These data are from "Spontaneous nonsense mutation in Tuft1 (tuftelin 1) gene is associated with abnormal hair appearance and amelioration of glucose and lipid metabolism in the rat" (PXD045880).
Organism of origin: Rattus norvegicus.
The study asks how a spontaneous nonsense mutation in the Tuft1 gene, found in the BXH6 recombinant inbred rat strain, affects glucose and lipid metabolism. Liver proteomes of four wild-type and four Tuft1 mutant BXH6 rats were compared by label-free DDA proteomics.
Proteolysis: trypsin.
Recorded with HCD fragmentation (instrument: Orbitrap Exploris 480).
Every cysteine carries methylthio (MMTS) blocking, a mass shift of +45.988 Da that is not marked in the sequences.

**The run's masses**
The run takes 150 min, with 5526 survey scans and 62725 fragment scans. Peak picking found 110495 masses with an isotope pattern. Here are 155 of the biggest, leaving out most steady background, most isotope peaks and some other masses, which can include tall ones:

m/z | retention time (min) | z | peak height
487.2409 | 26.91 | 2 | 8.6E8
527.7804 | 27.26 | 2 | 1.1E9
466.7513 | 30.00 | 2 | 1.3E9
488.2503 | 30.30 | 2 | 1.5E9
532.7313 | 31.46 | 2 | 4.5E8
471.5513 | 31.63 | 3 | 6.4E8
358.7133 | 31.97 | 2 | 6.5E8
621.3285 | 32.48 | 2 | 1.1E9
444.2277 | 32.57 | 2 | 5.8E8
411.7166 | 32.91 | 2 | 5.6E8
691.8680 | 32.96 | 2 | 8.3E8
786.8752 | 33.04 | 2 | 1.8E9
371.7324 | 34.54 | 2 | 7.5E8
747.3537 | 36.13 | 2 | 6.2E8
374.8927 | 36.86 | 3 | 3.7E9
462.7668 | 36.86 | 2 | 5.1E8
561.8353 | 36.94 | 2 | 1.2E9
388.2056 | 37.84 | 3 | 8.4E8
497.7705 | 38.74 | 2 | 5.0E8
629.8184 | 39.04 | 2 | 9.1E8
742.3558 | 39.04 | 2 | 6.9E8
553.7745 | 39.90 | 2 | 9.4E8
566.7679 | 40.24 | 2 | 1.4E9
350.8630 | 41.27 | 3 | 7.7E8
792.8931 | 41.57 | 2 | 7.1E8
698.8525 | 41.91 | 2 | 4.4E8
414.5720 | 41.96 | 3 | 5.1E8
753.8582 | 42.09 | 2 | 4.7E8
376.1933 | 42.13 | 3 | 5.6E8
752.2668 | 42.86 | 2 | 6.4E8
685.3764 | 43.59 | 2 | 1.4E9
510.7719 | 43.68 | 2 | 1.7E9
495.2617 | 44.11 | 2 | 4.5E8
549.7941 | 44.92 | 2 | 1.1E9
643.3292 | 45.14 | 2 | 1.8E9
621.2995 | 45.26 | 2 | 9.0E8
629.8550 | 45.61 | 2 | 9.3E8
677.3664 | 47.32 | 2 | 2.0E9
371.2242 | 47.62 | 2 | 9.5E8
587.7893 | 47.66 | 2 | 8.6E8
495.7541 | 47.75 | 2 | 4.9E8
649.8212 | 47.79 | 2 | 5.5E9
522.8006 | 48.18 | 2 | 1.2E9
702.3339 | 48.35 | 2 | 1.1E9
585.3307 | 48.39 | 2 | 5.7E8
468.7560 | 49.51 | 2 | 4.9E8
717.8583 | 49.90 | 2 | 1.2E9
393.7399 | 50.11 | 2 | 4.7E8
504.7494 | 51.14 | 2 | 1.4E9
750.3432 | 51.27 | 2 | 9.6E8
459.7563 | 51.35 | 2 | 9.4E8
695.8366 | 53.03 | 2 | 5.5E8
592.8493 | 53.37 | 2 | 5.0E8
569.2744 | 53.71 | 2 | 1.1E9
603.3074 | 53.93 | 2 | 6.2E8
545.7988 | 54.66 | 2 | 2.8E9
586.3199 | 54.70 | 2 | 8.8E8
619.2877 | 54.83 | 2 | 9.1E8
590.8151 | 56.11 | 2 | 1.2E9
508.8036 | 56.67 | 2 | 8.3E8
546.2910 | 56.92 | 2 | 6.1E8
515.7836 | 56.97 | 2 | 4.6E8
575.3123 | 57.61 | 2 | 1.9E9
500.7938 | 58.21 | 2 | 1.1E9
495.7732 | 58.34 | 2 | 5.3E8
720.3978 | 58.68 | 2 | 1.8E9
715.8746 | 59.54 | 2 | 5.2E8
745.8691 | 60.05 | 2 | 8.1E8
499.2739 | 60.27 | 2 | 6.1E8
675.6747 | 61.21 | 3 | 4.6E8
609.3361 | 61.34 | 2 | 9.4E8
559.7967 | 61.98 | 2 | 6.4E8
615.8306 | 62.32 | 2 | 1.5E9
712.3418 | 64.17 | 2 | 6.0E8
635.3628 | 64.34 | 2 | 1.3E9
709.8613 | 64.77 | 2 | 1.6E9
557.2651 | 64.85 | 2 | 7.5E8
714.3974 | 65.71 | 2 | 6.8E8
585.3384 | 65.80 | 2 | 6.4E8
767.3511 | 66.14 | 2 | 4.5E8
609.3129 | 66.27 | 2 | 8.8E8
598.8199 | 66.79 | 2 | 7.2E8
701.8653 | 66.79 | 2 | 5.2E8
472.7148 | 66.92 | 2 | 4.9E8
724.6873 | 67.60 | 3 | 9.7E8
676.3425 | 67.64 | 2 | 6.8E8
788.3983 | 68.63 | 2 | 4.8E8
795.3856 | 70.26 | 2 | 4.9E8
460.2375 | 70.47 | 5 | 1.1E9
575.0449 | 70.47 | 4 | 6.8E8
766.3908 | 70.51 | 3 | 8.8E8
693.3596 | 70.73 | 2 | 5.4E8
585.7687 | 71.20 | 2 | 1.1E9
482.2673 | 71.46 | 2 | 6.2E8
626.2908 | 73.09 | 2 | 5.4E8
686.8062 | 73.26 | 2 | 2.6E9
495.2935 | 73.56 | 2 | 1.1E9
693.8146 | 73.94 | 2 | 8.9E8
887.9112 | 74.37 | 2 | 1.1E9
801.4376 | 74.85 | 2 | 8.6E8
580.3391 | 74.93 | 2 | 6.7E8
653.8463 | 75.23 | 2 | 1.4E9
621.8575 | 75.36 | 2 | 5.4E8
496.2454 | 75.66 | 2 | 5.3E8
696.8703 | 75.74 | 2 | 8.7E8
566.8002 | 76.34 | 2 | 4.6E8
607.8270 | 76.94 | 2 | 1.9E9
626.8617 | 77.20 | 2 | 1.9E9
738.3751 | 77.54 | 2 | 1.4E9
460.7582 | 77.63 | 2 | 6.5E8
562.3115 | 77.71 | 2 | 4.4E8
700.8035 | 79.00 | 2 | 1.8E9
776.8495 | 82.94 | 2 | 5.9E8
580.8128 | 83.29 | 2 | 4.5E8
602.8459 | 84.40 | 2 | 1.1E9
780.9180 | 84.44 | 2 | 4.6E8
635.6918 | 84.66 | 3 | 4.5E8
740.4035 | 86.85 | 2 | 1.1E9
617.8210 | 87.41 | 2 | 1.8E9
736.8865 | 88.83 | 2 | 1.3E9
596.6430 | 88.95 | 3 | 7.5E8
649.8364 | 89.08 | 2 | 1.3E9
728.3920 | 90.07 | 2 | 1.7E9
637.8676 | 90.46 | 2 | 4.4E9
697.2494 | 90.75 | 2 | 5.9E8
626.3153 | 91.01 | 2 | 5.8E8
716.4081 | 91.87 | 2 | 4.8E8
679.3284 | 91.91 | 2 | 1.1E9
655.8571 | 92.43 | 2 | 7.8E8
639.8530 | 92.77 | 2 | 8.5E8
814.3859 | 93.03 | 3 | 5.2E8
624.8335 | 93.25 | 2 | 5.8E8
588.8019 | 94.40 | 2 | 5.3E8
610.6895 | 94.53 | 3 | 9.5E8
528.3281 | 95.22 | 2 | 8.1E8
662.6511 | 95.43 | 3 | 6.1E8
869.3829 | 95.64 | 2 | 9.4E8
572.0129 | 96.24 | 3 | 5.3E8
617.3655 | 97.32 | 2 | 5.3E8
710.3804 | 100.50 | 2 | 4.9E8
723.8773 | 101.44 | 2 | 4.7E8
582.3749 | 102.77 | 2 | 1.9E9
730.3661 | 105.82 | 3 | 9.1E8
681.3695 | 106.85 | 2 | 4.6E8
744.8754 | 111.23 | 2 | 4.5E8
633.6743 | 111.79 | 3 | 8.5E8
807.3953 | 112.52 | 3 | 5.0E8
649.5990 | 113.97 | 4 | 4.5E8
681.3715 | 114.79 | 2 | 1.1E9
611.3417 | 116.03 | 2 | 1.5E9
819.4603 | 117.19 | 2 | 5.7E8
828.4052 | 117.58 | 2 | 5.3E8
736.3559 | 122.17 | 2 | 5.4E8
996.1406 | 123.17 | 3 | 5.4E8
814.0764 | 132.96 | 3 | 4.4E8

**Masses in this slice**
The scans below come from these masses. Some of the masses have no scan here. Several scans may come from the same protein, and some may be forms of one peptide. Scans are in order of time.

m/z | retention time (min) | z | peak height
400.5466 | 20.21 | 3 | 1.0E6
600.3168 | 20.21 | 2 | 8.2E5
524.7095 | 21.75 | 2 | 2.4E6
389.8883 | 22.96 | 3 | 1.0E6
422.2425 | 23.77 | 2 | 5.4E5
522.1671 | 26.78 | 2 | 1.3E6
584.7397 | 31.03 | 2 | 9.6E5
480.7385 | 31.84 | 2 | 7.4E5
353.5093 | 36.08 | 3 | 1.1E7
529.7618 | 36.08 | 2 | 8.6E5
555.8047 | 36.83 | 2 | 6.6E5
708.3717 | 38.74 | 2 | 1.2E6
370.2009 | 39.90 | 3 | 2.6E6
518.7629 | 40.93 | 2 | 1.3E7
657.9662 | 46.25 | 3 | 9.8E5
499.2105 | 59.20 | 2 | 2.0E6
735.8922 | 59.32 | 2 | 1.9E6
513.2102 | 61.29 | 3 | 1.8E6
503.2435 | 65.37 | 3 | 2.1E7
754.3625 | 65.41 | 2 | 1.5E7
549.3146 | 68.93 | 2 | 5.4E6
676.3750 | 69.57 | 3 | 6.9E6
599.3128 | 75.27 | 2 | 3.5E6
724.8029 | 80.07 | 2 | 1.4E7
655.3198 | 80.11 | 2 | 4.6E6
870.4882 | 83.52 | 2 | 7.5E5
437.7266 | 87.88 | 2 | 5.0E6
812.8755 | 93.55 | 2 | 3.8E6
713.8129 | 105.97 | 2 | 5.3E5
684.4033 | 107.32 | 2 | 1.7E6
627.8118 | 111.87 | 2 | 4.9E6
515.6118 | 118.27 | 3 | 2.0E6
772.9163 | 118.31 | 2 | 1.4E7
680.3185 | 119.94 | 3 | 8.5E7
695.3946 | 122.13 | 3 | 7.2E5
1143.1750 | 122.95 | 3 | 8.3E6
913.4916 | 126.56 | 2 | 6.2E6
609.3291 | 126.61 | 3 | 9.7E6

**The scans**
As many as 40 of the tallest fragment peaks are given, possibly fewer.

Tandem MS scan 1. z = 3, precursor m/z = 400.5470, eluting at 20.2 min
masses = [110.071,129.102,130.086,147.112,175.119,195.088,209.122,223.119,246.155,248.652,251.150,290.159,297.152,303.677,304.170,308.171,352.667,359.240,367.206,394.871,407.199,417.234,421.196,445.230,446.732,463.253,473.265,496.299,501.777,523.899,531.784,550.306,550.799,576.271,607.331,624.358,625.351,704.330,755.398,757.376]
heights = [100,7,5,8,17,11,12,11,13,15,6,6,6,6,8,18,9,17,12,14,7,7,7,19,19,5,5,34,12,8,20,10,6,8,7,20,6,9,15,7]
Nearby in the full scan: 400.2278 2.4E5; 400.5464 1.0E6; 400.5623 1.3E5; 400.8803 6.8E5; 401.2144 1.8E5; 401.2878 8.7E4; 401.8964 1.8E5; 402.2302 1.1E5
Explained peaks:
| m/z | ion |
|---|---|
| 175.12 | y1 +R |
| 246.16 | y2 +A |
| 359.24 | y3 +I |
| 496.30 | y4 +H |
| 248.65 | y4 2+ |
| 624.36 | y5 +Q |
| 755.40 | y6 +M |
| 446.73 | y7 2+ +H |
| 531.78 | y9 2+ +GI |
| 195.09 | b2 +HG |
| 308.17 | b3 +I |
| 445.23 | b4 +H |
| 223.12 | b4 2+ |
| 576.27 | b5 +M |
| 704.33 | b6 +Q |
| 352.67 | b6 2+ |
| 421.20 | b7 2+ +H |
| 607.33 | y5-NH3 |
| 304.17 | y5-NH3 2+ |
| 290.16 | b3-H2O |
| 417.23 | a4 |
| 394.87 | precursor-NH3 3+ |
| 251.15 | int. IH |
| 110.07 | imm. H |
Suggested sequence: HGIHMQHIAR (99%)

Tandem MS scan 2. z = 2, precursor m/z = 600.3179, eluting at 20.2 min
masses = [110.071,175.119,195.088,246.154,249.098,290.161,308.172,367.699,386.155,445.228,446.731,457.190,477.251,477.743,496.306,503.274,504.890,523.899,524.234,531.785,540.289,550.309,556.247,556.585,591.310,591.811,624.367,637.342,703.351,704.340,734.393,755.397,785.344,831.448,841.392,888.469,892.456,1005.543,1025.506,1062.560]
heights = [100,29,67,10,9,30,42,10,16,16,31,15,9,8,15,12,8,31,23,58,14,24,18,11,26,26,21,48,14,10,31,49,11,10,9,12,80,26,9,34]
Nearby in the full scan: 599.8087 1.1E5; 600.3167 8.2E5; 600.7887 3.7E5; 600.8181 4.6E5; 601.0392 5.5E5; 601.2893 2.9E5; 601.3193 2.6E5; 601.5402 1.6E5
Same neutral mass as scan 1, in a different charge state and at about the same time. Recurring here: scan 1's b6, y1, y2, y4, y5, y6, y7 2+ and y9 2+.
Explained peaks:
| m/z | ion |
|---|---|
| 175.12 | y1 +R |
| 246.15 | y2 +A |
| 496.31 | y4 +HI |
| 624.37 | y5 +Q |
| 755.40 | y6 +M |
| 892.46 | y7 +H |
| 446.73 | y7 2+ |
| 1005.54 | y8 +I |
| 503.27 | y8 2+ |
| 1062.56 | y9 +G |
| 531.79 | y9 2+ |
| 195.09 | b2 +HG |
| 308.17 | b3 +I |
| 445.23 | b4 +H |
| 704.34 | b6 +MQ |
| 841.39 | b7 +H |
| 477.74 | b8 2+ +I |
| 1025.51 | b9 +A |
| 290.16 | b3-H2O |
| 591.31 | precursor-H2O 2+ |
| 110.07 | imm. H |
| 591.81 | precursor-H2O 2+ isotope |
Suggested sequence: HGIHMQHIAR (99%)

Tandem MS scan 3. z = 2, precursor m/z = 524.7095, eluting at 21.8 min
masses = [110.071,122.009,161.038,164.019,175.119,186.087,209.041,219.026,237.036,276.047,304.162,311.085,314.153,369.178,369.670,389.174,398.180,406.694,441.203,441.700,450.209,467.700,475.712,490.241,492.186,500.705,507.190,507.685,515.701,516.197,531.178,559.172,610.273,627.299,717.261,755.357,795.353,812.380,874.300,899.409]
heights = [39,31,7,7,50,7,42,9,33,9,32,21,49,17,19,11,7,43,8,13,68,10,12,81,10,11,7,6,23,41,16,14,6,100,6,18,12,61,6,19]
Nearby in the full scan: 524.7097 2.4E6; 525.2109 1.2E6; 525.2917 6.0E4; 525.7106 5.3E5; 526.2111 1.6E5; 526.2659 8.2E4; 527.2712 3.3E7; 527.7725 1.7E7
Explained peaks:
| m/z | ion |
|---|---|
| 175.12 | y1 +R |
| 304.16 | y2 +E |
| 490.24 | y3 +W |
| 627.30 | y4 +H |
| 314.15 | y4 2+ |
| 755.36 | y5 +Q |
| 812.38 | y6 +G |
| 406.69 | y6 2+ |
| 899.41 | y7 +S |
| 450.21 | y7 2+ |
| 237.04 | b2 +CS |
| 559.17 | b5 +GQH |
| 874.30 | b7 +WE |
| 610.27 | y4-NH3 |
| 369.18 | y5-H2O 2+ |
| 369.67 | y5-NH3 2+ |
| 795.35 | y6-NH3 |
| 398.18 | y6-NH3 2+ |
| 441.20 | y7-H2O 2+ |
| 441.70 | y7-NH3 2+ |
| 219.03 | b2-H2O |
| 276.05 | b3-H2O |
| 122.01 | a1 |
| 209.04 | a2 |
| 531.18 | a5 |
| 515.70 | precursor-H2O 2+ |
| 516.20 | precursor-NH3 2+ |
| 186.09 | int. GQ |
| 110.07 | imm. H |
Suggested sequence: CSGQHWER (99%)

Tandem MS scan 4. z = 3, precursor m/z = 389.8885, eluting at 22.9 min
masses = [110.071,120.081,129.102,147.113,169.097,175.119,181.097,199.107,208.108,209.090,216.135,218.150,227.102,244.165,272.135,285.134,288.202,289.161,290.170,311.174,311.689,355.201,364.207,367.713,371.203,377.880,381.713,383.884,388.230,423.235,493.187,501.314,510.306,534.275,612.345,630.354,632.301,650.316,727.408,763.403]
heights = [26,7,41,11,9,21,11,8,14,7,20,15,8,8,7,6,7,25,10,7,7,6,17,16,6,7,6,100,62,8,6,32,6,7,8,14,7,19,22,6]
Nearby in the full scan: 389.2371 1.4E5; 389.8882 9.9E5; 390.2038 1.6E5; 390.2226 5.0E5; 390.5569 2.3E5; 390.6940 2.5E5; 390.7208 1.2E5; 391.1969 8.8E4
Explained peaks:
| m/z | ion |
|---|---|
| 175.12 | y1 +R |
| 289.16 | y2 +N |
| 388.23 | y3 +V |
| 501.31 | y4 +I |
| 630.35 | y5 +E |
| 727.41 | y6 +P |
| 364.21 | y6 2+ |
| 272.14 | y2-NH3 |
| 371.20 | y3-NH3 |
| 612.35 | y5-H2O |
| 355.20 | y6-H2O 2+ |
| 208.11 | b2-H2O |
| 209.09 | b2-NH3 |
| 423.24 | b4-H2O |
| 650.32 | b6-NH3 |
| 763.40 | b7-NH3 |
| 381.71 | b7-H2O 2+ |
| 383.88 | precursor-H2O 3+ |
| 199.11 | int. PE-CO |
| 216.14 | int. SK |
| 227.10 | int. PE |
Suggested sequence: QPSKPEIVNR (99%)

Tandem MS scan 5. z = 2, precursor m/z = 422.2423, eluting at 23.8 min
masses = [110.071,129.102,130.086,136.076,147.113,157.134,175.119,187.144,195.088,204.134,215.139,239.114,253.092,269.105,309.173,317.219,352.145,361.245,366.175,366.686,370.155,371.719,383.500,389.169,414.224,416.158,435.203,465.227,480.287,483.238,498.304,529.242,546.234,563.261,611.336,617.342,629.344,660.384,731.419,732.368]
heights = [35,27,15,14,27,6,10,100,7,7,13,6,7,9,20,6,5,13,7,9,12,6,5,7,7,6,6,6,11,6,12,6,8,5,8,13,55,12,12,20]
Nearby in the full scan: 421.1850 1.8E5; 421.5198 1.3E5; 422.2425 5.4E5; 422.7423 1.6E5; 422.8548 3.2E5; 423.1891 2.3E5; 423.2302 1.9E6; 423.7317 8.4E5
Explained peaks:
| m/z | ion |
|---|---|
| 147.11 | y1 +K |
| 361.25 | y3 +TI |
| 498.30 | y4 +H |
| 629.34 | y5 +M |
| 371.72 | y6 2+ +I |
| 215.14 | b2 +TI |
| 483.24 | b4 +MH |
| 129.10 | y1-H2O |
| 130.09 | y1-NH3 |
| 611.34 | y5-H2O |
| 465.23 | b4-H2O |
| 187.14 | a2 |
| 239.11 | int. HT |
| 269.11 | int. MH |
| 352.15 | int. MHT-H2O |
| 370.16 | int. MHT |
| 110.07 | imm. H |
Suggested sequence: TIMHTIK (99%)

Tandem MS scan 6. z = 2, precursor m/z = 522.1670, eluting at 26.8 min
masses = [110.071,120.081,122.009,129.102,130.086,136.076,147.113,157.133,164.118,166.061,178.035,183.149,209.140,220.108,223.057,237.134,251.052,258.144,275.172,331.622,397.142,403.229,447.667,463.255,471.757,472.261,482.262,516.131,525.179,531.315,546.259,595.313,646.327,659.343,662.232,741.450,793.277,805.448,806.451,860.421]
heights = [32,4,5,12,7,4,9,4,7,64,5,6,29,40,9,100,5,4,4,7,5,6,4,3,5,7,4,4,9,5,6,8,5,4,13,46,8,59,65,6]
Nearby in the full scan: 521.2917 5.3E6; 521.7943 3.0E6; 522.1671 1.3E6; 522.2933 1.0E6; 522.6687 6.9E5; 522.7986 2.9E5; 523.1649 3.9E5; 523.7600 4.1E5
Explained peaks:
| m/z | ion |
|---|---|
| 147.11 | y1 +K |
| 525.18 | y4 +CND |
| 662.23 | y5 +H |
| 331.62 | y5 2+ |
| 793.28 | y6 +M |
| 397.14 | y6 2+ |
| 447.67 | y7 2+ +T |
| 251.05 | b2 +CT |
| 129.10 | y1-H2O |
| 130.09 | y1-NH3 |
| 122.01 | a1 |
| 223.06 | a2 |
| 110.07 | imm. H |
Suggested sequence: CTMHCNDK (99%)

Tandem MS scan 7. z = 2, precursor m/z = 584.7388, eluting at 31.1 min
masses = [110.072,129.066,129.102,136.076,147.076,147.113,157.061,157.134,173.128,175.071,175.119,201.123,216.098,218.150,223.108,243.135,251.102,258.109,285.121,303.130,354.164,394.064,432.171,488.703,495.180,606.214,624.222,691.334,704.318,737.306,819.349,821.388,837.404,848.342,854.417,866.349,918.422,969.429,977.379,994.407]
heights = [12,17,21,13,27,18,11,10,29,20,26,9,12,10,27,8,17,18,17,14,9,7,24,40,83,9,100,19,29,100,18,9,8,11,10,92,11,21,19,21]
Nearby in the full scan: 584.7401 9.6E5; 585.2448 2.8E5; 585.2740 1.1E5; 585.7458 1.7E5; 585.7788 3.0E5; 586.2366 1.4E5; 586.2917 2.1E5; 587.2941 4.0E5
Explained peaks:
| m/z | ion |
|---|---|
| 175.12 | y1 +R |
| 495.18 | y4 +GNC |
| 624.22 | y5 +E |
| 737.31 | y6 +L |
| 866.35 | y7 +E |
| 994.41 | y8 +Q |
| 175.07 | b2 +SS |
| 303.13 | b3 +Q |
| 432.17 | b4 +E |
| 606.21 | y5-H2O |
| 848.34 | y7-H2O |
| 977.38 | y8-NH3 |
| 488.70 | y8-H2O 2+ |
| 157.06 | b2-H2O |
| 285.12 | b3-H2O |
| 147.08 | a2 |
| 216.10 | int. SQ |
| 243.14 | int. EL |
| 258.11 | int. QE |
Suggested sequence: SSQELEGNCR (99%)

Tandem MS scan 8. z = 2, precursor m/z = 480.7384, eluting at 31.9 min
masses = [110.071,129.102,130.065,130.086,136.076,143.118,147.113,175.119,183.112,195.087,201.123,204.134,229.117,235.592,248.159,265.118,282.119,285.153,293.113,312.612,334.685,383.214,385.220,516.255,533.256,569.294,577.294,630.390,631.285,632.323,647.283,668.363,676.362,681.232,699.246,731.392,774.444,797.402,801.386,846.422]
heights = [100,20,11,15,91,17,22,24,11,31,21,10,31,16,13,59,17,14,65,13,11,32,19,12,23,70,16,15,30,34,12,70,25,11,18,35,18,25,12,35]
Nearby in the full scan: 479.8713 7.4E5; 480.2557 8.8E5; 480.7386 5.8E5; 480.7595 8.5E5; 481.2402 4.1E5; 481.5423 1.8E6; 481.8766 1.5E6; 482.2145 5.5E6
Explained peaks:
| m/z | ion |
|---|---|
| 175.12 | y1 +R |
| 383.21 | y3 +AH |
| 569.29 | y4 +W |
| 285.15 | y4 2+ |
| 668.36 | y5 +V |
| 334.69 | y5 2+ |
| 797.40 | y6 +E |
| 293.11 | b2 +YE |
| 631.29 | b5-H2O |
| 265.12 | a2 |
| 201.12 | int. EV-CO |
| 229.12 | int. EV |
| 110.07 | imm. H |
| 136.08 | imm. Y |
Suggested sequence: YEVWAHR (99%)

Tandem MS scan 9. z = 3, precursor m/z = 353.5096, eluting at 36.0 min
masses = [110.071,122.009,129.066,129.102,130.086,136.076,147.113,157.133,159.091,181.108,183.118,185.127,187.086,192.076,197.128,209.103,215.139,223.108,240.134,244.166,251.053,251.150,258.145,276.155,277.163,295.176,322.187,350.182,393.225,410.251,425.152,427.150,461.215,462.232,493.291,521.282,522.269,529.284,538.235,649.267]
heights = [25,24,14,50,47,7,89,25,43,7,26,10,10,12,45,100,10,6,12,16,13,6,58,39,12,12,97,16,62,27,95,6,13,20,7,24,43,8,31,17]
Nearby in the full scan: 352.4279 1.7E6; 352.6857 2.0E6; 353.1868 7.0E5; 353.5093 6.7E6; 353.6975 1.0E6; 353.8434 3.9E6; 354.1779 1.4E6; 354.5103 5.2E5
Explained peaks:
| m/z | ion |
|---|---|
| 147.11 | y1 +K |
| 276.16 | y2 +E |
| 425.15 | y3 +C |
| 538.24 | y4 +L |
| 209.10 | b2 +AH |
| 322.19 | b3 +I |
| 393.23 | b4 +A |
| 521.28 | b5 +Q |
| 129.10 | y1-H2O |
| 130.09 | y1-NH3 |
| 258.15 | y2-H2O |
| 649.27 | y5-NH3 |
| 181.11 | a2 |
| 493.29 | a5 |
| 157.13 | int. IA-CO |
| 185.13 | int. IA |
| 251.15 | int. HI |
| 110.07 | imm. H |
Suggested sequence: AHIAQLCEK (99%)

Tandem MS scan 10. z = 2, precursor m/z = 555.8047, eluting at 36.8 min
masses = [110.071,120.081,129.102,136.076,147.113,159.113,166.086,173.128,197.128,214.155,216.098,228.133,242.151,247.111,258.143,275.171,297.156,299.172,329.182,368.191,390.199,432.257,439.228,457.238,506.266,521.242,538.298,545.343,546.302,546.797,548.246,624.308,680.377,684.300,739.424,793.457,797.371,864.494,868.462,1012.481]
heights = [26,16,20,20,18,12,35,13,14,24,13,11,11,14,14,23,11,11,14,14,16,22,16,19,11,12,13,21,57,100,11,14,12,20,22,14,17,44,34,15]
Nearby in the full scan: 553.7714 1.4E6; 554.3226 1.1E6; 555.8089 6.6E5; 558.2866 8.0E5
Explained peaks:
| m/z | ion |
|---|---|
| 147.11 | y1 +K |
| 680.38 | y6 |
| 793.46 | y7 +L |
| 864.49 | y8 +A |
| 506.27 | y9 2+ +M[+15.9949] |
| 247.11 | b2 +VM[+15.9949] |
| 129.10 | y1-H2O |
| 546.80 | precursor-H2O 2+ |
| 110.07 | imm. H |
Suggested sequence: VM[+15.9949]ALELGPHK (99%)

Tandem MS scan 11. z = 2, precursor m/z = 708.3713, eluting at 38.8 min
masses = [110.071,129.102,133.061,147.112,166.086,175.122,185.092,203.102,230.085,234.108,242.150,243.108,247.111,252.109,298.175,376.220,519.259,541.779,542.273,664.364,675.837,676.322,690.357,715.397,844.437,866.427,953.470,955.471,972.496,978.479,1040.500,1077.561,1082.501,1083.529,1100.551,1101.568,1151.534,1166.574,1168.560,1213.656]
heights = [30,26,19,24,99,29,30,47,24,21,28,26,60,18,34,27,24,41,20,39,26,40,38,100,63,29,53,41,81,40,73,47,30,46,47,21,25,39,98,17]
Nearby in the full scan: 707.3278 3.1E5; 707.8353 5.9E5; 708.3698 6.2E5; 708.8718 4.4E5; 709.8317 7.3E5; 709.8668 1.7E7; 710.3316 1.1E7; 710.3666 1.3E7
Explained peaks:
| m/z | ion |
|---|---|
| 147.11 | y1 +K |
| 376.22 | y4 +TGA |
| 715.40 | y7 +PLE |
| 844.44 | y8 +E |
| 972.50 | y9 +Q |
| 1100.55 | y10 +Q |
| 203.10 | b2 +TT |
| 129.10 | y1-H2O |
| 955.47 | y9-NH3 |
| 1083.53 | y10-NH3 |
| 541.78 | y10-H2O 2+ |
| 542.27 | y10-NH3 2+ |
| 185.09 | b2-H2O |
| 298.18 | b3-H2O |
Suggested sequence: TTIQQEPLETGAK (99%)

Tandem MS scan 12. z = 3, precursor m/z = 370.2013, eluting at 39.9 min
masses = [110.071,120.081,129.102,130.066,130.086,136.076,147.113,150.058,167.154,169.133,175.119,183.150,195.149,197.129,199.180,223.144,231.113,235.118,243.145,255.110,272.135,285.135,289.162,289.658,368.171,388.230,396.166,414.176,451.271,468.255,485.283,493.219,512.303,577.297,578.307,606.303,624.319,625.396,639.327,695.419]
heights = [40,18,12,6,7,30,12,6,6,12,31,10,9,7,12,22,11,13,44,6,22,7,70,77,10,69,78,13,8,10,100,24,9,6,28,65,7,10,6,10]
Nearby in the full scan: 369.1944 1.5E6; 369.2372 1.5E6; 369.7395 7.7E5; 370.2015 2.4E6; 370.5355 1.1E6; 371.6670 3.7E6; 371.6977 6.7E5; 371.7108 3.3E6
Explained peaks:
| m/z | ion |
|---|---|
| 175.12 | y1 +R |
| 289.16 | y2 +N |
| 388.23 | y3 +V |
| 485.28 | y4 +P |
| 243.15 | y4 2+ |
| 695.42 | y6 +PL |
| 414.18 | b3 +EFH |
| 624.32 | b5 +PL |
| 272.14 | y2-NH3 |
| 468.26 | y4-NH3 |
| 396.17 | b3-H2O |
| 493.22 | b4-H2O |
| 606.30 | b5-H2O |
| 169.13 | int. PV-CO |
| 197.13 | int. PV |
| 235.12 | int. HP |
| 285.14 | int. FH |
| 110.07 | imm. H |
| 120.08 | imm. F |
Suggested sequence: EFHPLPVNR (99%)

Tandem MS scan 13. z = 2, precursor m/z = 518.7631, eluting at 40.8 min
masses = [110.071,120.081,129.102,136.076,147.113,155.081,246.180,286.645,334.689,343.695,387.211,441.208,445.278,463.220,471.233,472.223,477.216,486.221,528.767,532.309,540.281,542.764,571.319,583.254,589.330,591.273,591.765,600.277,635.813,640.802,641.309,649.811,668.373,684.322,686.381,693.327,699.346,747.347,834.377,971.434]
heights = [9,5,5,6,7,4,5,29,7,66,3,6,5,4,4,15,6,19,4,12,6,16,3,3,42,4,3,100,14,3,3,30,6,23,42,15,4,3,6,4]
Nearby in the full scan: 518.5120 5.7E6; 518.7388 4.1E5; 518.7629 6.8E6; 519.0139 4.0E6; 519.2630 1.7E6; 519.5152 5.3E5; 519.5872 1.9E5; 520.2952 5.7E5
Explained peaks: no ion series assigned
Suggested sequence: no peptide assigned

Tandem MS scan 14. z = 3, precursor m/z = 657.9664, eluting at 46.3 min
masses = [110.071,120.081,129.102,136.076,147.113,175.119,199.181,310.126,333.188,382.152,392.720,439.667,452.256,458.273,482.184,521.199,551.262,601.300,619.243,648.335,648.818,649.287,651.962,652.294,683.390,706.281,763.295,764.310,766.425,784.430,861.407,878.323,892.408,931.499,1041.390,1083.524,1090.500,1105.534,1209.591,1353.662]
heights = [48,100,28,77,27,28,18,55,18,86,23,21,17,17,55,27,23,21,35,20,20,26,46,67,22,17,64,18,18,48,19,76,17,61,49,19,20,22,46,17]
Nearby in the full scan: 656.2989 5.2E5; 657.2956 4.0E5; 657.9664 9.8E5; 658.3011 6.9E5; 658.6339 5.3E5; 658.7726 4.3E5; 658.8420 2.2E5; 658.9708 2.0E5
Explained peaks:
| m/z | ion |
|---|---|
| 175.12 | y1 +R |
| 333.19 | y3 +SA |
| 482.18 | y4 +C |
| 619.24 | y5 +H |
| 310.13 | y5 2+ |
| 706.28 | y6 +S |
| 763.30 | y7 +G |
| 382.15 | y7 2+ |
| 878.32 | y8 +D |
| 439.67 | y8 2+ |
| 1041.39 | y9 +Y |
| 521.20 | y9 2+ |
| 892.41 | y15 2+ |
| 458.27 | b4 |
| 683.39 | b6 +PQ |
| 784.43 | b7 +T |
| 392.72 | b7 2+ |
| 931.50 | b8 +F |
| 1209.59 | b10 +YD |
| 1353.66 | b12 +GS |
| 766.43 | b7-H2O |
| 651.96 | precursor-H2O 3+ |
| 652.29 | precursor-NH3 3+ |
| 110.07 | imm. H |
| 120.08 | imm. F |
| 136.08 | imm. Y |
Suggested sequence: TSLRPQTFYDGSHCSAR (99%)

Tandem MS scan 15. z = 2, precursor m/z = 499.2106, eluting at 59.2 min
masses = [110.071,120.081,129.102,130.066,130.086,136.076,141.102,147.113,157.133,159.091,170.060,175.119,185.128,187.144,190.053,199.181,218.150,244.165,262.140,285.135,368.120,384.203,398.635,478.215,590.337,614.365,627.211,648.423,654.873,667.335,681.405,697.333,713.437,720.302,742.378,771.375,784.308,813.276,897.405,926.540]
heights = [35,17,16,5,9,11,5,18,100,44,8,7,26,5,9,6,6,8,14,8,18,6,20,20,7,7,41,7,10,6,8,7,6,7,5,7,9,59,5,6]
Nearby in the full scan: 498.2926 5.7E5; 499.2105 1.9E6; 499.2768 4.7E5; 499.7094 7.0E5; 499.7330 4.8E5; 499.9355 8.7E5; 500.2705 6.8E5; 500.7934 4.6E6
Explained peaks:
| m/z | ion |
|---|---|
| 147.11 | y1 +K |
| 262.14 | y2 +D |
| 478.22 | y4 +SE |
| 627.21 | y5 +C |
| 185.13 | b2 +AL |
| 129.10 | y1-H2O |
| 130.09 | y1-NH3 |
| 398.64 | y6-NH3 2+ |
| 157.13 | a2 |
| 159.09 | imm. W |
Suggested sequence: ALWCSEDK (99%)

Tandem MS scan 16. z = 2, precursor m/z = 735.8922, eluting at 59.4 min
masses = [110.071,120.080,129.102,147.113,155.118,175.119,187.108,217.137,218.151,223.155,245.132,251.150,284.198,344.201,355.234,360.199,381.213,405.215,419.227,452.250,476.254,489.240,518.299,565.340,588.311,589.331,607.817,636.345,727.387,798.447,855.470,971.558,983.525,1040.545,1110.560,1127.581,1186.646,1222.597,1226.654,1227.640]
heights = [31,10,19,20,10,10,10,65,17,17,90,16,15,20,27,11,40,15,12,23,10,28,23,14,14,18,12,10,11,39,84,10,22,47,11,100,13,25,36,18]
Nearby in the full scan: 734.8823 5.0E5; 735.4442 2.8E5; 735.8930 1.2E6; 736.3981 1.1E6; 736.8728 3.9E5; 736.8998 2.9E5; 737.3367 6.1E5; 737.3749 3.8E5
Explained peaks:
| m/z | ion |
|---|---|
| 175.12 | y1 +R |
| 360.20 | y3 +NA |
| 489.24 | y4 +E |
| 588.31 | y5 +V |
| 798.45 | y7 +PL |
| 855.47 | y8 +G |
| 983.53 | y9 +Q |
| 1040.55 | y10 +G |
| 1127.58 | y11 +S |
| 1226.65 | y12 +V |
| 245.13 | b2 +ML |
| 344.20 | b3 +V |
| 419.23 | y8-H2O 2+ |
| 1110.56 | y11-NH3 |
| 217.14 | a2 |
| 187.11 | int. VS |
Suggested sequence: MLVSGQGPLVENAR (99%)

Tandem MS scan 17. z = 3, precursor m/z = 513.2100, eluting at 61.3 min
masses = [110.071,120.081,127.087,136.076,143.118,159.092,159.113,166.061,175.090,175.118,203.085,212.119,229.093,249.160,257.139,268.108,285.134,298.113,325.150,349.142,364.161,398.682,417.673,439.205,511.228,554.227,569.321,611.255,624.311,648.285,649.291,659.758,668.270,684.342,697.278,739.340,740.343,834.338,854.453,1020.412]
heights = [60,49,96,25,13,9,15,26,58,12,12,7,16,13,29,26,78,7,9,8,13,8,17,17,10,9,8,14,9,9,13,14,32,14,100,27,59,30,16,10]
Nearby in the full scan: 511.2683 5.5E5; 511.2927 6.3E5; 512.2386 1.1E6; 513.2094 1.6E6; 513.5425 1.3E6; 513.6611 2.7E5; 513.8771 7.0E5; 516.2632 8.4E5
Explained peaks:
| m/z | ion |
|---|---|
| 175.12 | y1 +R |
| 697.28 | y5 |
| 349.14 | y5 2+ |
| 834.34 | y6 +H |
| 417.67 | y6 2+ |
| 1020.41 | y7 +W |
| 554.23 | y8 2+ +S |
| 611.26 | y9 2+ +N |
| 668.27 | y10 2+ +N |
| 203.09 | b2 +AM |
| 659.76 | y10-NH3 2+ |
| 175.09 | a2 |
| 229.09 | int. NN |
| 364.16 | int. HPE |
| 110.07 | imm. H |
| 120.08 | imm. F |
| 159.09 | imm. W |
Suggested sequence: AMNNSWHPECFR (99%)

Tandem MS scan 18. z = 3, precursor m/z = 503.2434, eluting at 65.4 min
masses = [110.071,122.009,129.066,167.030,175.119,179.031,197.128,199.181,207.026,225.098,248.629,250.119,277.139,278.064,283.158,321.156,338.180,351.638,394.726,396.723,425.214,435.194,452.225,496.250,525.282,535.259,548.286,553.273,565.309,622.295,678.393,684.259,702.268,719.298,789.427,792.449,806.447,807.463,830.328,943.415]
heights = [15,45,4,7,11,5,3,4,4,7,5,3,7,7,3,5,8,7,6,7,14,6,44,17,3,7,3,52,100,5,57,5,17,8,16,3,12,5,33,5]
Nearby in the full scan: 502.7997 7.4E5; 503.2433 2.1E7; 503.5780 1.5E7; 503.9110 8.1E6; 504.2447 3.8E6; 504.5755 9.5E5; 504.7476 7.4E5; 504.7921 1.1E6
Explained peaks:
| m/z | ion |
|---|---|
| 175.12 | y1 +R |
| 338.18 | y2 +Y |
| 452.23 | y3 +N |
| 565.31 | y4 +I |
| 283.16 | y4 2+ |
| 678.39 | y5 +I |
| 806.45 | y6 +Q |
| 225.10 | b2 +HS |
| 425.21 | b4 +SL |
| 496.25 | b5 +A |
| 248.63 | b5 2+ |
| 553.27 | b6 +G |
| 277.14 | b6 2+ |
| 702.27 | b7 +C |
| 351.64 | b7 2+ |
| 830.33 | b8 +Q |
| 943.42 | b9 +I |
| 321.16 | y2-NH3 |
| 435.19 | y3-NH3 |
| 548.29 | y4-NH3 |
| 789.43 | y6-NH3 |
| 535.26 | b6-H2O |
| 684.26 | b7-H2O |
| 129.07 | int. AG |
| 179.03 | int. GC-CO |
| 207.03 | int. GC |
| 278.06 | int. CQ |
| 110.07 | imm. H |
Suggested sequence: HSSLAGCQIINYR (99%)

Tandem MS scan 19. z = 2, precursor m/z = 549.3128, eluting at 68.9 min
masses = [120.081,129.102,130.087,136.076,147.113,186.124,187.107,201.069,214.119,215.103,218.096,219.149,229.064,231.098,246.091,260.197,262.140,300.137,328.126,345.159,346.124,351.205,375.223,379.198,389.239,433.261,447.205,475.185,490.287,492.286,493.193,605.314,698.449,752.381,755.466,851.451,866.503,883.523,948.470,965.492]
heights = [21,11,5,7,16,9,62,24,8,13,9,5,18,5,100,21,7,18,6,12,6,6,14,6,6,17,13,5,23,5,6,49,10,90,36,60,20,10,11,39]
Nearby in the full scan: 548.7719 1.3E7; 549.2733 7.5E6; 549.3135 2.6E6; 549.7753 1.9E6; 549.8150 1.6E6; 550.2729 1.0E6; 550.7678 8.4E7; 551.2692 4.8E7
Explained peaks:
| m/z | ion |
|---|---|
| 147.11 | y1 +K |
| 262.14 | y2 +D |
| 375.22 | y3 +L |
| 698.45 | y6 +PLI |
| 755.47 | y7 +G |
| 883.52 | y8 +Q |
| 215.10 | b2 +DV |
| 129.10 | y1-H2O |
| 130.09 | y1-NH3 |
| 866.50 | y8-NH3 |
| 433.26 | y8-H2O 2+ |
| 187.11 | a2 |
Suggested sequence: DVQGPLILDK (99%)
Likely co-fragmented peptide: MNVFDTELK (2+), giving b2 246.09, y2 260.20, b3 345.16, y3 389.24, y4 490.29, y5 605.31, y6 752.38, y7 851.45, y8 965.49

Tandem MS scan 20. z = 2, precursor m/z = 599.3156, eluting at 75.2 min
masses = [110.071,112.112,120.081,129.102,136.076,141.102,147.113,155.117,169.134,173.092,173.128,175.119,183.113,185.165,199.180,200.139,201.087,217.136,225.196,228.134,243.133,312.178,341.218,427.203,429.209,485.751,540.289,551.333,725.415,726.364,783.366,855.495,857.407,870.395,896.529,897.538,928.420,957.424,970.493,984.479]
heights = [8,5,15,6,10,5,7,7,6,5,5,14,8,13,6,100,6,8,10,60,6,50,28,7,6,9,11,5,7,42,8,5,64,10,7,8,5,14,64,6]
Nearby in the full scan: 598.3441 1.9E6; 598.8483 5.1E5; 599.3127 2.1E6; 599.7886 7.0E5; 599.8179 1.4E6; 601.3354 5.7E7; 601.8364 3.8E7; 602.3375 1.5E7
Explained peaks:
| m/z | ion |
|---|---|
| 175.12 | y1 +R |
| 312.18 | y2 +H |
| 427.20 | y3 +D |
| 540.29 | y4 +L |
| 726.36 | y5 +W |
| 857.41 | y6 +M |
| 429.21 | y6 2+ |
| 970.49 | y7 +I |
| 485.75 | y7 2+ |
| 228.13 | b2 +NI |
| 341.22 | b3 +I |
| 200.14 | a2 |
| 110.07 | imm. H |
Suggested sequence: NIIMWLDHR (99%)

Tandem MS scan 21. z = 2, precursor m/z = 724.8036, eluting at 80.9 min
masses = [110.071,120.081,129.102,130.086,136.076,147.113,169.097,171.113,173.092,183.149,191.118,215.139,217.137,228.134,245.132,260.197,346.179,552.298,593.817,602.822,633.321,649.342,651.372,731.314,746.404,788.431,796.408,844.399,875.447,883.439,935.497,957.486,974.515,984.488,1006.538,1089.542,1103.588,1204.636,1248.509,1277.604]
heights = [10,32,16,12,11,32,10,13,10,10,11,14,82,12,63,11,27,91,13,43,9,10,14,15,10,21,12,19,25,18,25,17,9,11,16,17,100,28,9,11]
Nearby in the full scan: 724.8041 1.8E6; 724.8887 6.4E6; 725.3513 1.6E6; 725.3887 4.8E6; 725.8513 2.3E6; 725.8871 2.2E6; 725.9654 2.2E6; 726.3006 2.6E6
Explained peaks:
| m/z | ion |
|---|---|
| 649.34 | y5 |
| 796.41 | y6 +F |
| 883.44 | y7 +S |
| 984.49 | y8 +T |
| 1248.51 | y10 +CD |
| 173.09 | a2 |
| 120.08 | imm. F |
Suggested sequence: EACDTSFNVNFR (90%)

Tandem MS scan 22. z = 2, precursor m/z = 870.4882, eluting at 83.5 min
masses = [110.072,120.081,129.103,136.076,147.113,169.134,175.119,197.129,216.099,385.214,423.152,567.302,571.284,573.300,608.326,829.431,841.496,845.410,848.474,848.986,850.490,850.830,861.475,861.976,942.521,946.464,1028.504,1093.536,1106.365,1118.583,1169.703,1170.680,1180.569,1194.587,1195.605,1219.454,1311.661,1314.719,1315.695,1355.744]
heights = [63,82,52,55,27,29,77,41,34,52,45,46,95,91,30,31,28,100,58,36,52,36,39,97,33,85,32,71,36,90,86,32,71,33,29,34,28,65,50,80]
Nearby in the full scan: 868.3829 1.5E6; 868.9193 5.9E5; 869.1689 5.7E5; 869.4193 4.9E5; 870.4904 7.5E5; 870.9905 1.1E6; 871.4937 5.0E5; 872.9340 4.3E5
Explained peaks:
| m/z | ion |
|---|---|
| 175.12 | y1 +R |
| 1169.70 | y11 |
| 1355.74 | y13 +AD |
| 385.21 | b3 +RLD |
| 571.28 | b5 +AD |
| 1028.50 | b10 |
| 861.48 | precursor-H2O 2+ |
| 861.98 | precursor-NH3 2+ |
| 216.10 | int. GGT |
Suggested sequence: RLDADLGGTEILTPLR (90%)

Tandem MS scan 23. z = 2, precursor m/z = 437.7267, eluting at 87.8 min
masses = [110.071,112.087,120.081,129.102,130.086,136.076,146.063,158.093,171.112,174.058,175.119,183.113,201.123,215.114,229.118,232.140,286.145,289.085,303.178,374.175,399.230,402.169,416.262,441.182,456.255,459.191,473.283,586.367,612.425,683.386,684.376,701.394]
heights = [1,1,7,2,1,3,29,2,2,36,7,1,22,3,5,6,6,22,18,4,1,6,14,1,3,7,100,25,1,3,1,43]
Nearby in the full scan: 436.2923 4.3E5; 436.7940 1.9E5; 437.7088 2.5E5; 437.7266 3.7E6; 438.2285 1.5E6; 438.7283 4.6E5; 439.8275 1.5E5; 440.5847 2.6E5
Explained peaks:
| m/z | ion |
|---|---|
| 175.12 | y1 +R |
| 232.14 | y2 +G |
| 303.18 | y3 +A |
| 416.26 | y4 +L |
| 473.28 | y5 +G |
| 586.37 | y6 +L |
| 701.39 | y7 +D |
| 174.06 | b1 +[+42.0106]-M |
| 289.09 | b2 +D |
| 402.17 | b3 +L |
| 459.19 | b4 +G |
| 158.09 | y1-NH3 |
| 215.11 | y2-NH3 |
| 399.23 | y4-NH3 |
| 456.26 | y5-NH3 |
| 683.39 | y7-H2O |
| 441.18 | b4-H2O |
| 146.06 | a1 |
| 374.18 | a3 |
| 171.11 | int. LG |
| 201.12 | int. DL-CO |
| 229.12 | int. DL |
| 112.09 | imm. R-NH3 |
Suggested sequence: [+42.0106]-MDLGLAGR (99%)

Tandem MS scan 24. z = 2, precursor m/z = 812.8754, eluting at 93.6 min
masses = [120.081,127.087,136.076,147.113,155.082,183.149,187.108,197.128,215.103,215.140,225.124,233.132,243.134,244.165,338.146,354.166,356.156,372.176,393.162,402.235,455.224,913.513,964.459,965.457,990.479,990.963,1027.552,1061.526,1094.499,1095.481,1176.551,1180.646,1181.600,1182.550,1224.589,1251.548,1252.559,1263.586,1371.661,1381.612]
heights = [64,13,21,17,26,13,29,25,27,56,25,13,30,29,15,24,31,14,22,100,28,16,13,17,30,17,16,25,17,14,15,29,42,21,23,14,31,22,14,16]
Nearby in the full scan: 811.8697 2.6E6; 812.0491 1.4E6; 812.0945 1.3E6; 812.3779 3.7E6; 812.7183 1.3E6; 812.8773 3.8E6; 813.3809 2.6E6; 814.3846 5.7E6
Explained peaks:
| m/z | ion |
|---|---|
| 147.11 | y1 +K |
| 402.24 | y4 +PGT |
| 913.51 | y9 |
| 1027.55 | y10 +N |
| 1176.55 | y11 +C |
| 1263.59 | y12 +S |
| 215.10 | b2 +DV |
| 187.11 | a2 |
| 120.08 | imm. F |
Suggested sequence: DVFSCNVGNLQPGTK (99%)

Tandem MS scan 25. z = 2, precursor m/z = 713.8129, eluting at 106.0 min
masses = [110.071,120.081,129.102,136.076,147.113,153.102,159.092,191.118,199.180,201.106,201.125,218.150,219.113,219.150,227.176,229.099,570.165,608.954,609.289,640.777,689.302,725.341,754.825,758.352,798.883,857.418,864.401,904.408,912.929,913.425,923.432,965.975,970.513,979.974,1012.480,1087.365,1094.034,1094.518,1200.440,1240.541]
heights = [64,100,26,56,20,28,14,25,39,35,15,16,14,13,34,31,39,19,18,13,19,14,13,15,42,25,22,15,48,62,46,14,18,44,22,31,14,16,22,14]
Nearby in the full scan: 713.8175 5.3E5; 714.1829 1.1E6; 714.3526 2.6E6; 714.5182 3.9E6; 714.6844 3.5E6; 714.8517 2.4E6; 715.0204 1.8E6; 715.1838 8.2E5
Explained peaks:
| m/z | ion |
|---|---|
| 570.17 | y4 |
| 1087.37 | y9 |
| 1200.44 | y10 +I |
| 227.18 | b2 +IL |
| 199.18 | a2 |
Suggested sequence: ILISDSLDPCCR (90%)

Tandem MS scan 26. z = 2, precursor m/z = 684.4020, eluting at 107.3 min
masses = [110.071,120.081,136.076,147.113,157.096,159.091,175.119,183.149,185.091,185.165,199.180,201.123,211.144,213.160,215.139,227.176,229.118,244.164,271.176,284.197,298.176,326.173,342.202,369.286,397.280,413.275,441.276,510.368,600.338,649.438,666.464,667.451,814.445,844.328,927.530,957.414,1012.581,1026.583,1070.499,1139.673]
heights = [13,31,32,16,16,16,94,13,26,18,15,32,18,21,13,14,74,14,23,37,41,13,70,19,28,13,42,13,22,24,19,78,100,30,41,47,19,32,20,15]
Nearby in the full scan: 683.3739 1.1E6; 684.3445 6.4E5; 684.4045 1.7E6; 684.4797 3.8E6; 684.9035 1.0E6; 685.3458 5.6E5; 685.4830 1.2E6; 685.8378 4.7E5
Explained peaks:
| m/z | ion |
|---|---|
| 147.11 | y1 +K |
| 814.45 | y7 |
| 927.53 | y8 +I |
| 1139.67 | y10 +LV |
| 229.12 | b2 +VE |
| 342.20 | b3 +L |
| 201.12 | a2 |
| 326.17 | int. PEV |
| 159.09 | imm. W |
Suggested sequence: VELVIPEVWVGK (90%)

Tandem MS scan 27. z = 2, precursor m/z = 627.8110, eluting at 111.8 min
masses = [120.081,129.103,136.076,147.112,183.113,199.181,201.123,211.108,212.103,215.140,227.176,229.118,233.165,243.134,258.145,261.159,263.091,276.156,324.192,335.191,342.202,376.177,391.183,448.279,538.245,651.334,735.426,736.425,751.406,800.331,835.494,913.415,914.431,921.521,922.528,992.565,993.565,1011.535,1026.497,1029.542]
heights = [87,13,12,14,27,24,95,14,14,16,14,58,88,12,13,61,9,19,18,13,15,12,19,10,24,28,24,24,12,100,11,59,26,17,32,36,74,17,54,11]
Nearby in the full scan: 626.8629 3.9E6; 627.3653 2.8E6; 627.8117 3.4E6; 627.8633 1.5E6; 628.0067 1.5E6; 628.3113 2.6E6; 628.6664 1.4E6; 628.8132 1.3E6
Explained peaks:
| m/z | ion |
|---|---|
| 147.11 | y1 +K |
| 276.16 | y2 +E |
| 391.18 | y3 +D |
| 538.25 | y4 +F |
| 651.33 | y5 +L |
| 800.33 | y6 +C |
| 913.42 | y7 +L |
| 1026.50 | y8 +L |
| 229.12 | b2 +EV |
| 342.20 | b3 +L |
| 129.10 | y1-H2O |
| 258.15 | y2-H2O |
| 211.11 | b2-H2O |
| 324.19 | b3-H2O |
| 201.12 | a2 |
| 199.18 | int. LL-CO |
| 227.18 | int. LL |
| 120.08 | imm. F |
Suggested sequence: EVLLCLFDEK (99%)
Likely co-fragmented peptide: FLASVSTVLTSK (2+), giving b2 261.16, y3 335.19, y4 448.28, y7 735.43, y9 921.52, y10 992.57

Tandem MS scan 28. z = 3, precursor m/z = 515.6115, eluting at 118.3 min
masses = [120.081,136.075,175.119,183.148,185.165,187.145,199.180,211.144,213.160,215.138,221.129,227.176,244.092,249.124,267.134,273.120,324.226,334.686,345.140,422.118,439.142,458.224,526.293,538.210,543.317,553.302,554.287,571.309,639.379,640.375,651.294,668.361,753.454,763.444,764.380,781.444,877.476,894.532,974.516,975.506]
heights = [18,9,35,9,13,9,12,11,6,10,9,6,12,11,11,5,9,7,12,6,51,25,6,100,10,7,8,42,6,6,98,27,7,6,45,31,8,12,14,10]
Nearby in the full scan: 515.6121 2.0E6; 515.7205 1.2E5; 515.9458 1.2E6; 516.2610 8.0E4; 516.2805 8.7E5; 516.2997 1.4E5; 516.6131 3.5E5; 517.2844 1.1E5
Explained peaks:
| m/z | ion |
|---|---|
| 175.12 | y1 +R |
| 439.14 | y3 +CD |
| 538.21 | y4 +V |
| 651.29 | y5 +I |
| 764.38 | y6 +I |
| 974.52 | y8 +PL |
| 215.14 | b2 +LT |
| 458.22 | b4 +DQ |
| 571.31 | b5 +L |
| 668.36 | b6 +P |
| 781.44 | b7 +L |
| 894.53 | b8 +I |
| 273.12 | y2-NH3 |
| 422.12 | y3-NH3 |
| 553.30 | b5-H2O |
| 554.29 | b5-NH3 |
| 187.15 | a2 |
| 543.32 | a5 |
| 753.45 | a7 |
| 183.15 | int. LP-CO |
| 185.17 | int. IV-CO |
| 199.18 | int. LI-CO |
| 211.14 | int. LP |
| 213.16 | int. IV |
| 227.18 | int. LI |
| 244.09 | int. DQ |
| 324.23 | int. LPL |
| 345.14 | int. TDQ |
Suggested sequence: LTDQLPLIIVCDR (99%)

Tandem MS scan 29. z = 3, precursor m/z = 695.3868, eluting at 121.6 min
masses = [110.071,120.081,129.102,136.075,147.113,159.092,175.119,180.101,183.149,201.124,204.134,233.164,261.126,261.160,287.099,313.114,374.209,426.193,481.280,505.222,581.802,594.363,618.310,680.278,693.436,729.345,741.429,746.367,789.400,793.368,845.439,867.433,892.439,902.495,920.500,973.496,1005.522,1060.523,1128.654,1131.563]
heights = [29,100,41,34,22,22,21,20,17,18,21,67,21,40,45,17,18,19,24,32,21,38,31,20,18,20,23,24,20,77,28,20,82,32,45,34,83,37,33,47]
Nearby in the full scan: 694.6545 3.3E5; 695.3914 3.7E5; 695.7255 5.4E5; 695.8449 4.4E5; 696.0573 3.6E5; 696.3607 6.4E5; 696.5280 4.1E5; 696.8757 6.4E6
Explained peaks:
| m/z | ion |
|---|---|
| 147.11 | y1 +K |
| 204.13 | y2 +G |
| 505.22 | y5 +GED |
| 618.31 | y6 +L |
| 746.37 | y7 +Q |
| 845.44 | y8 +V |
| 973.50 | y10 +GA |
| 1060.52 | y11 +S |
| 1131.56 | y12 +A |
| 261.16 | b2 +IF |
| 741.43 | b7 |
| 129.10 | y1-H2O |
| 729.35 | y7-NH3 |
| 233.16 | a2 |
| 481.28 | int. PAALQ |
| 594.36 | int. PAALQL |
| 120.08 | imm. F |
Suggested sequence: IFPAALQLVASGAVQLGEDGK (99%)

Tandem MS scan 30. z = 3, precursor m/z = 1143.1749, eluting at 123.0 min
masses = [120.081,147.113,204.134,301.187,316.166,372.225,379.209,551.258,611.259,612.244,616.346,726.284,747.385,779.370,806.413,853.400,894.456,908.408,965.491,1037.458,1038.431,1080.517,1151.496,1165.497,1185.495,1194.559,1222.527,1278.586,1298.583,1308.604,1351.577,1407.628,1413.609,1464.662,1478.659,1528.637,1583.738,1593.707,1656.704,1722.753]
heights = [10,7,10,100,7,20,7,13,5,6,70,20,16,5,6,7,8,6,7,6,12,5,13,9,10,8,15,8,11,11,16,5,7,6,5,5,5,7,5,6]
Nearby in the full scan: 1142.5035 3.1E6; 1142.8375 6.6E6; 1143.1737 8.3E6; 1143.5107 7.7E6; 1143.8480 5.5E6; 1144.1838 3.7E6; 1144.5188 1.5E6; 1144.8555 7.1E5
Explained peaks:
| m/z | ion |
|---|---|
| 379.21 | y3 +GFR |
| 551.26 | y5 +GD |
| 779.37 | y7 +DI |
| 908.41 | y8 +E |
| 1037.46 | y9 +E |
| 1151.50 | y10 +N |
| 1222.53 | y11 +A |
| 1351.58 | y12 +E |
| 1464.66 | y13 +I |
| 1593.71 | y14 +E |
| 1722.75 | y15 +E |
| 1165.50 | b10 |
| 1278.59 | b11 +I |
| 1407.63 | b12 +E |
| 1478.66 | b13 +A |
| 853.40 | b15 2+ +NI |
| 120.08 | imm. F |
Suggested sequence: KADYQTVDDEIEANIEEIEANEEDIGDGFR (90%)

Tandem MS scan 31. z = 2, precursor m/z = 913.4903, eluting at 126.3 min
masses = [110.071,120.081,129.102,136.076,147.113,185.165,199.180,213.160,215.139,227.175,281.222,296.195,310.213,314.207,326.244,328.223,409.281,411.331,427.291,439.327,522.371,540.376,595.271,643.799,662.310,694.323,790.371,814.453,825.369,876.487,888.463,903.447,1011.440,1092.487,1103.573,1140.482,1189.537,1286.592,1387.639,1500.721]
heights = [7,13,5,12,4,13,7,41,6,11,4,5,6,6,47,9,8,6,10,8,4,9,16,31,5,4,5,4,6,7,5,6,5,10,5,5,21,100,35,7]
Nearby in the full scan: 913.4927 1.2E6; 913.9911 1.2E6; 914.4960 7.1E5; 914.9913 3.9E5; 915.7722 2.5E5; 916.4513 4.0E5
Explained peaks:
| m/z | ion |
|---|---|
| 147.11 | y1 +K |
| 1092.49 | y9 |
| 1189.54 | y10 +P |
| 595.27 | y10 2+ |
| 1286.59 | y11 +P |
| 643.80 | y11 2+ |
| 1387.64 | y12 +T |
| 694.32 | y12 2+ |
| 1500.72 | y13 +I |
| 213.16 | b2 +VI |
| 326.24 | b3 +L |
| 439.33 | b4 +I |
| 540.38 | b5 +T |
| 129.10 | y1-H2O |
| 185.17 | a2 |
| 411.33 | a4 |
| 199.18 | int. IL-CO |
| 215.14 | int. IT |
| 227.18 | int. IL |
| 310.21 | int. LIT-H2O |
| 328.22 | int. LIT |
Suggested sequence: VILITPPPLCEAAWEK (90%)

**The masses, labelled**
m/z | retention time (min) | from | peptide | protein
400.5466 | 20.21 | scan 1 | HGIHMQHIAR | Acp1
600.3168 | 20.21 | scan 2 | HGIHMQHIAR | Acp1
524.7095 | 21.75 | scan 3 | CSGQHWER | Sdf2l1
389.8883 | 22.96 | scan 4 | QPSKPEIVNR | Alcam
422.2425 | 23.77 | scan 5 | TIMHTIK | Fkbp15
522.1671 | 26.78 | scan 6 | CTMHCNDK | Fam136a
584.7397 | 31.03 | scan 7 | SSQELEGNCR | Itgb2
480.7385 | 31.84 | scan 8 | YEVWAHR | Man2c1
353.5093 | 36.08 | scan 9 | AHIAQLCEK | Cltc
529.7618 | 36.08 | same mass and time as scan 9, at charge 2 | AHIAQLCEK | Cltc
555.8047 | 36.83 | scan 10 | VM[+15.9949]ALELGPHK | Dcxr
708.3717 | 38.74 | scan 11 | TTIQQEPLETGAK | Ylpm1
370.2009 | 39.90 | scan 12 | EFHPLPVNR | Fggy
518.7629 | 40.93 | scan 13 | unlabelled | -
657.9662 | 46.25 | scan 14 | TSLRPQTFYDGSHCSAR | Mtap
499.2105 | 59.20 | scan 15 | ALWCSEDK | Strap
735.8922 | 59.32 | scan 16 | MLVSGQGPLVENAR | Hdhd5
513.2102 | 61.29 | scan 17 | AMNNSWHPECFR | LIM and senescent cell antigen-like-containing domain protein (A6K3T2)
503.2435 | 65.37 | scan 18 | HSSLAGCQIINYR | Cltc
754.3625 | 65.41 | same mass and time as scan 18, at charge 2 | HSSLAGCQIINYR | Cltc
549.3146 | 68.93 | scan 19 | DVQGPLILDK | Ndufaf1
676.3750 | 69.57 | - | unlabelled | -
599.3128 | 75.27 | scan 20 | NIIMWLDHR | Fggy
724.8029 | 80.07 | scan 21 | EACDTSFNVNFR | Dcxr
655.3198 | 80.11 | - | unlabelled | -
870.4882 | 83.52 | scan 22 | RLDADLGGTEILTPLR | Vwa5a
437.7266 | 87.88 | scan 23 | [+42.0106]-MDLGLAGR | Dcxr
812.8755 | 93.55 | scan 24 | DVFSCNVGNLQPGTK | Vwa5a
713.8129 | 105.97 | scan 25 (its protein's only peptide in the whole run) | ILISDSLDPCCR | Phgdh (rests on one peptide)
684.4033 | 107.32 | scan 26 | VELVIPEVWVGK | Man2c1
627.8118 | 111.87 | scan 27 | EVLLCLFDEK | Tdo2
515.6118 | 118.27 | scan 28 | LTDQLPLIIVCDR | Cltc
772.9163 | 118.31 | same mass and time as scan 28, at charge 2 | LTDQLPLIIVCDR | Cltc
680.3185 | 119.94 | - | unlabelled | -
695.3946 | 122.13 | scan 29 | IFPAALQLVASGAVQLGEDGK | Gart
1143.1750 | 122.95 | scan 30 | KADYQTVDDEIEANIEEIEANEEDIGDGFR | Capn2
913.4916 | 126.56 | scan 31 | VILITPPPLCEAAWEK | Iah1
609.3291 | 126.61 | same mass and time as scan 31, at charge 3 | VILITPPPLCEAAWEK | Iah1

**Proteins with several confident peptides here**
- Scans 8 and 26: 2 peptides of Alpha-mannosidase 2C1 (Man2c1, P21139). These scans cover residues 83-94 and 848-854 of its 1040 residues.
- Scans 9, 18 and 28: 3 peptides of Clathrin heavy chain 1 (Cltc, P11442). These scans cover residues 145-157, 611-619 and 768-780 of its 1675 residues.
- Scans 10, 21 and 23: 3 peptides of L-xylulose reductase (Dcxr, Q920P0). These scans cover residues 1-8, 98-109 and 162-171 of its 244 residues.
- Scans 12 and 20: 2 peptides of FGGY carbohydrate kinase domain-containing protein (Fggy, F1LSP9). These scans cover residues 126-134 and 141-149 of its 582 residues.
- Scans 22 and 24: 2 peptides of von Willebrand factor A domain-containing protein 5A (Vwa5a, Q75WE7). These scans cover residues 108-122 and 359-374 of its 822 residues.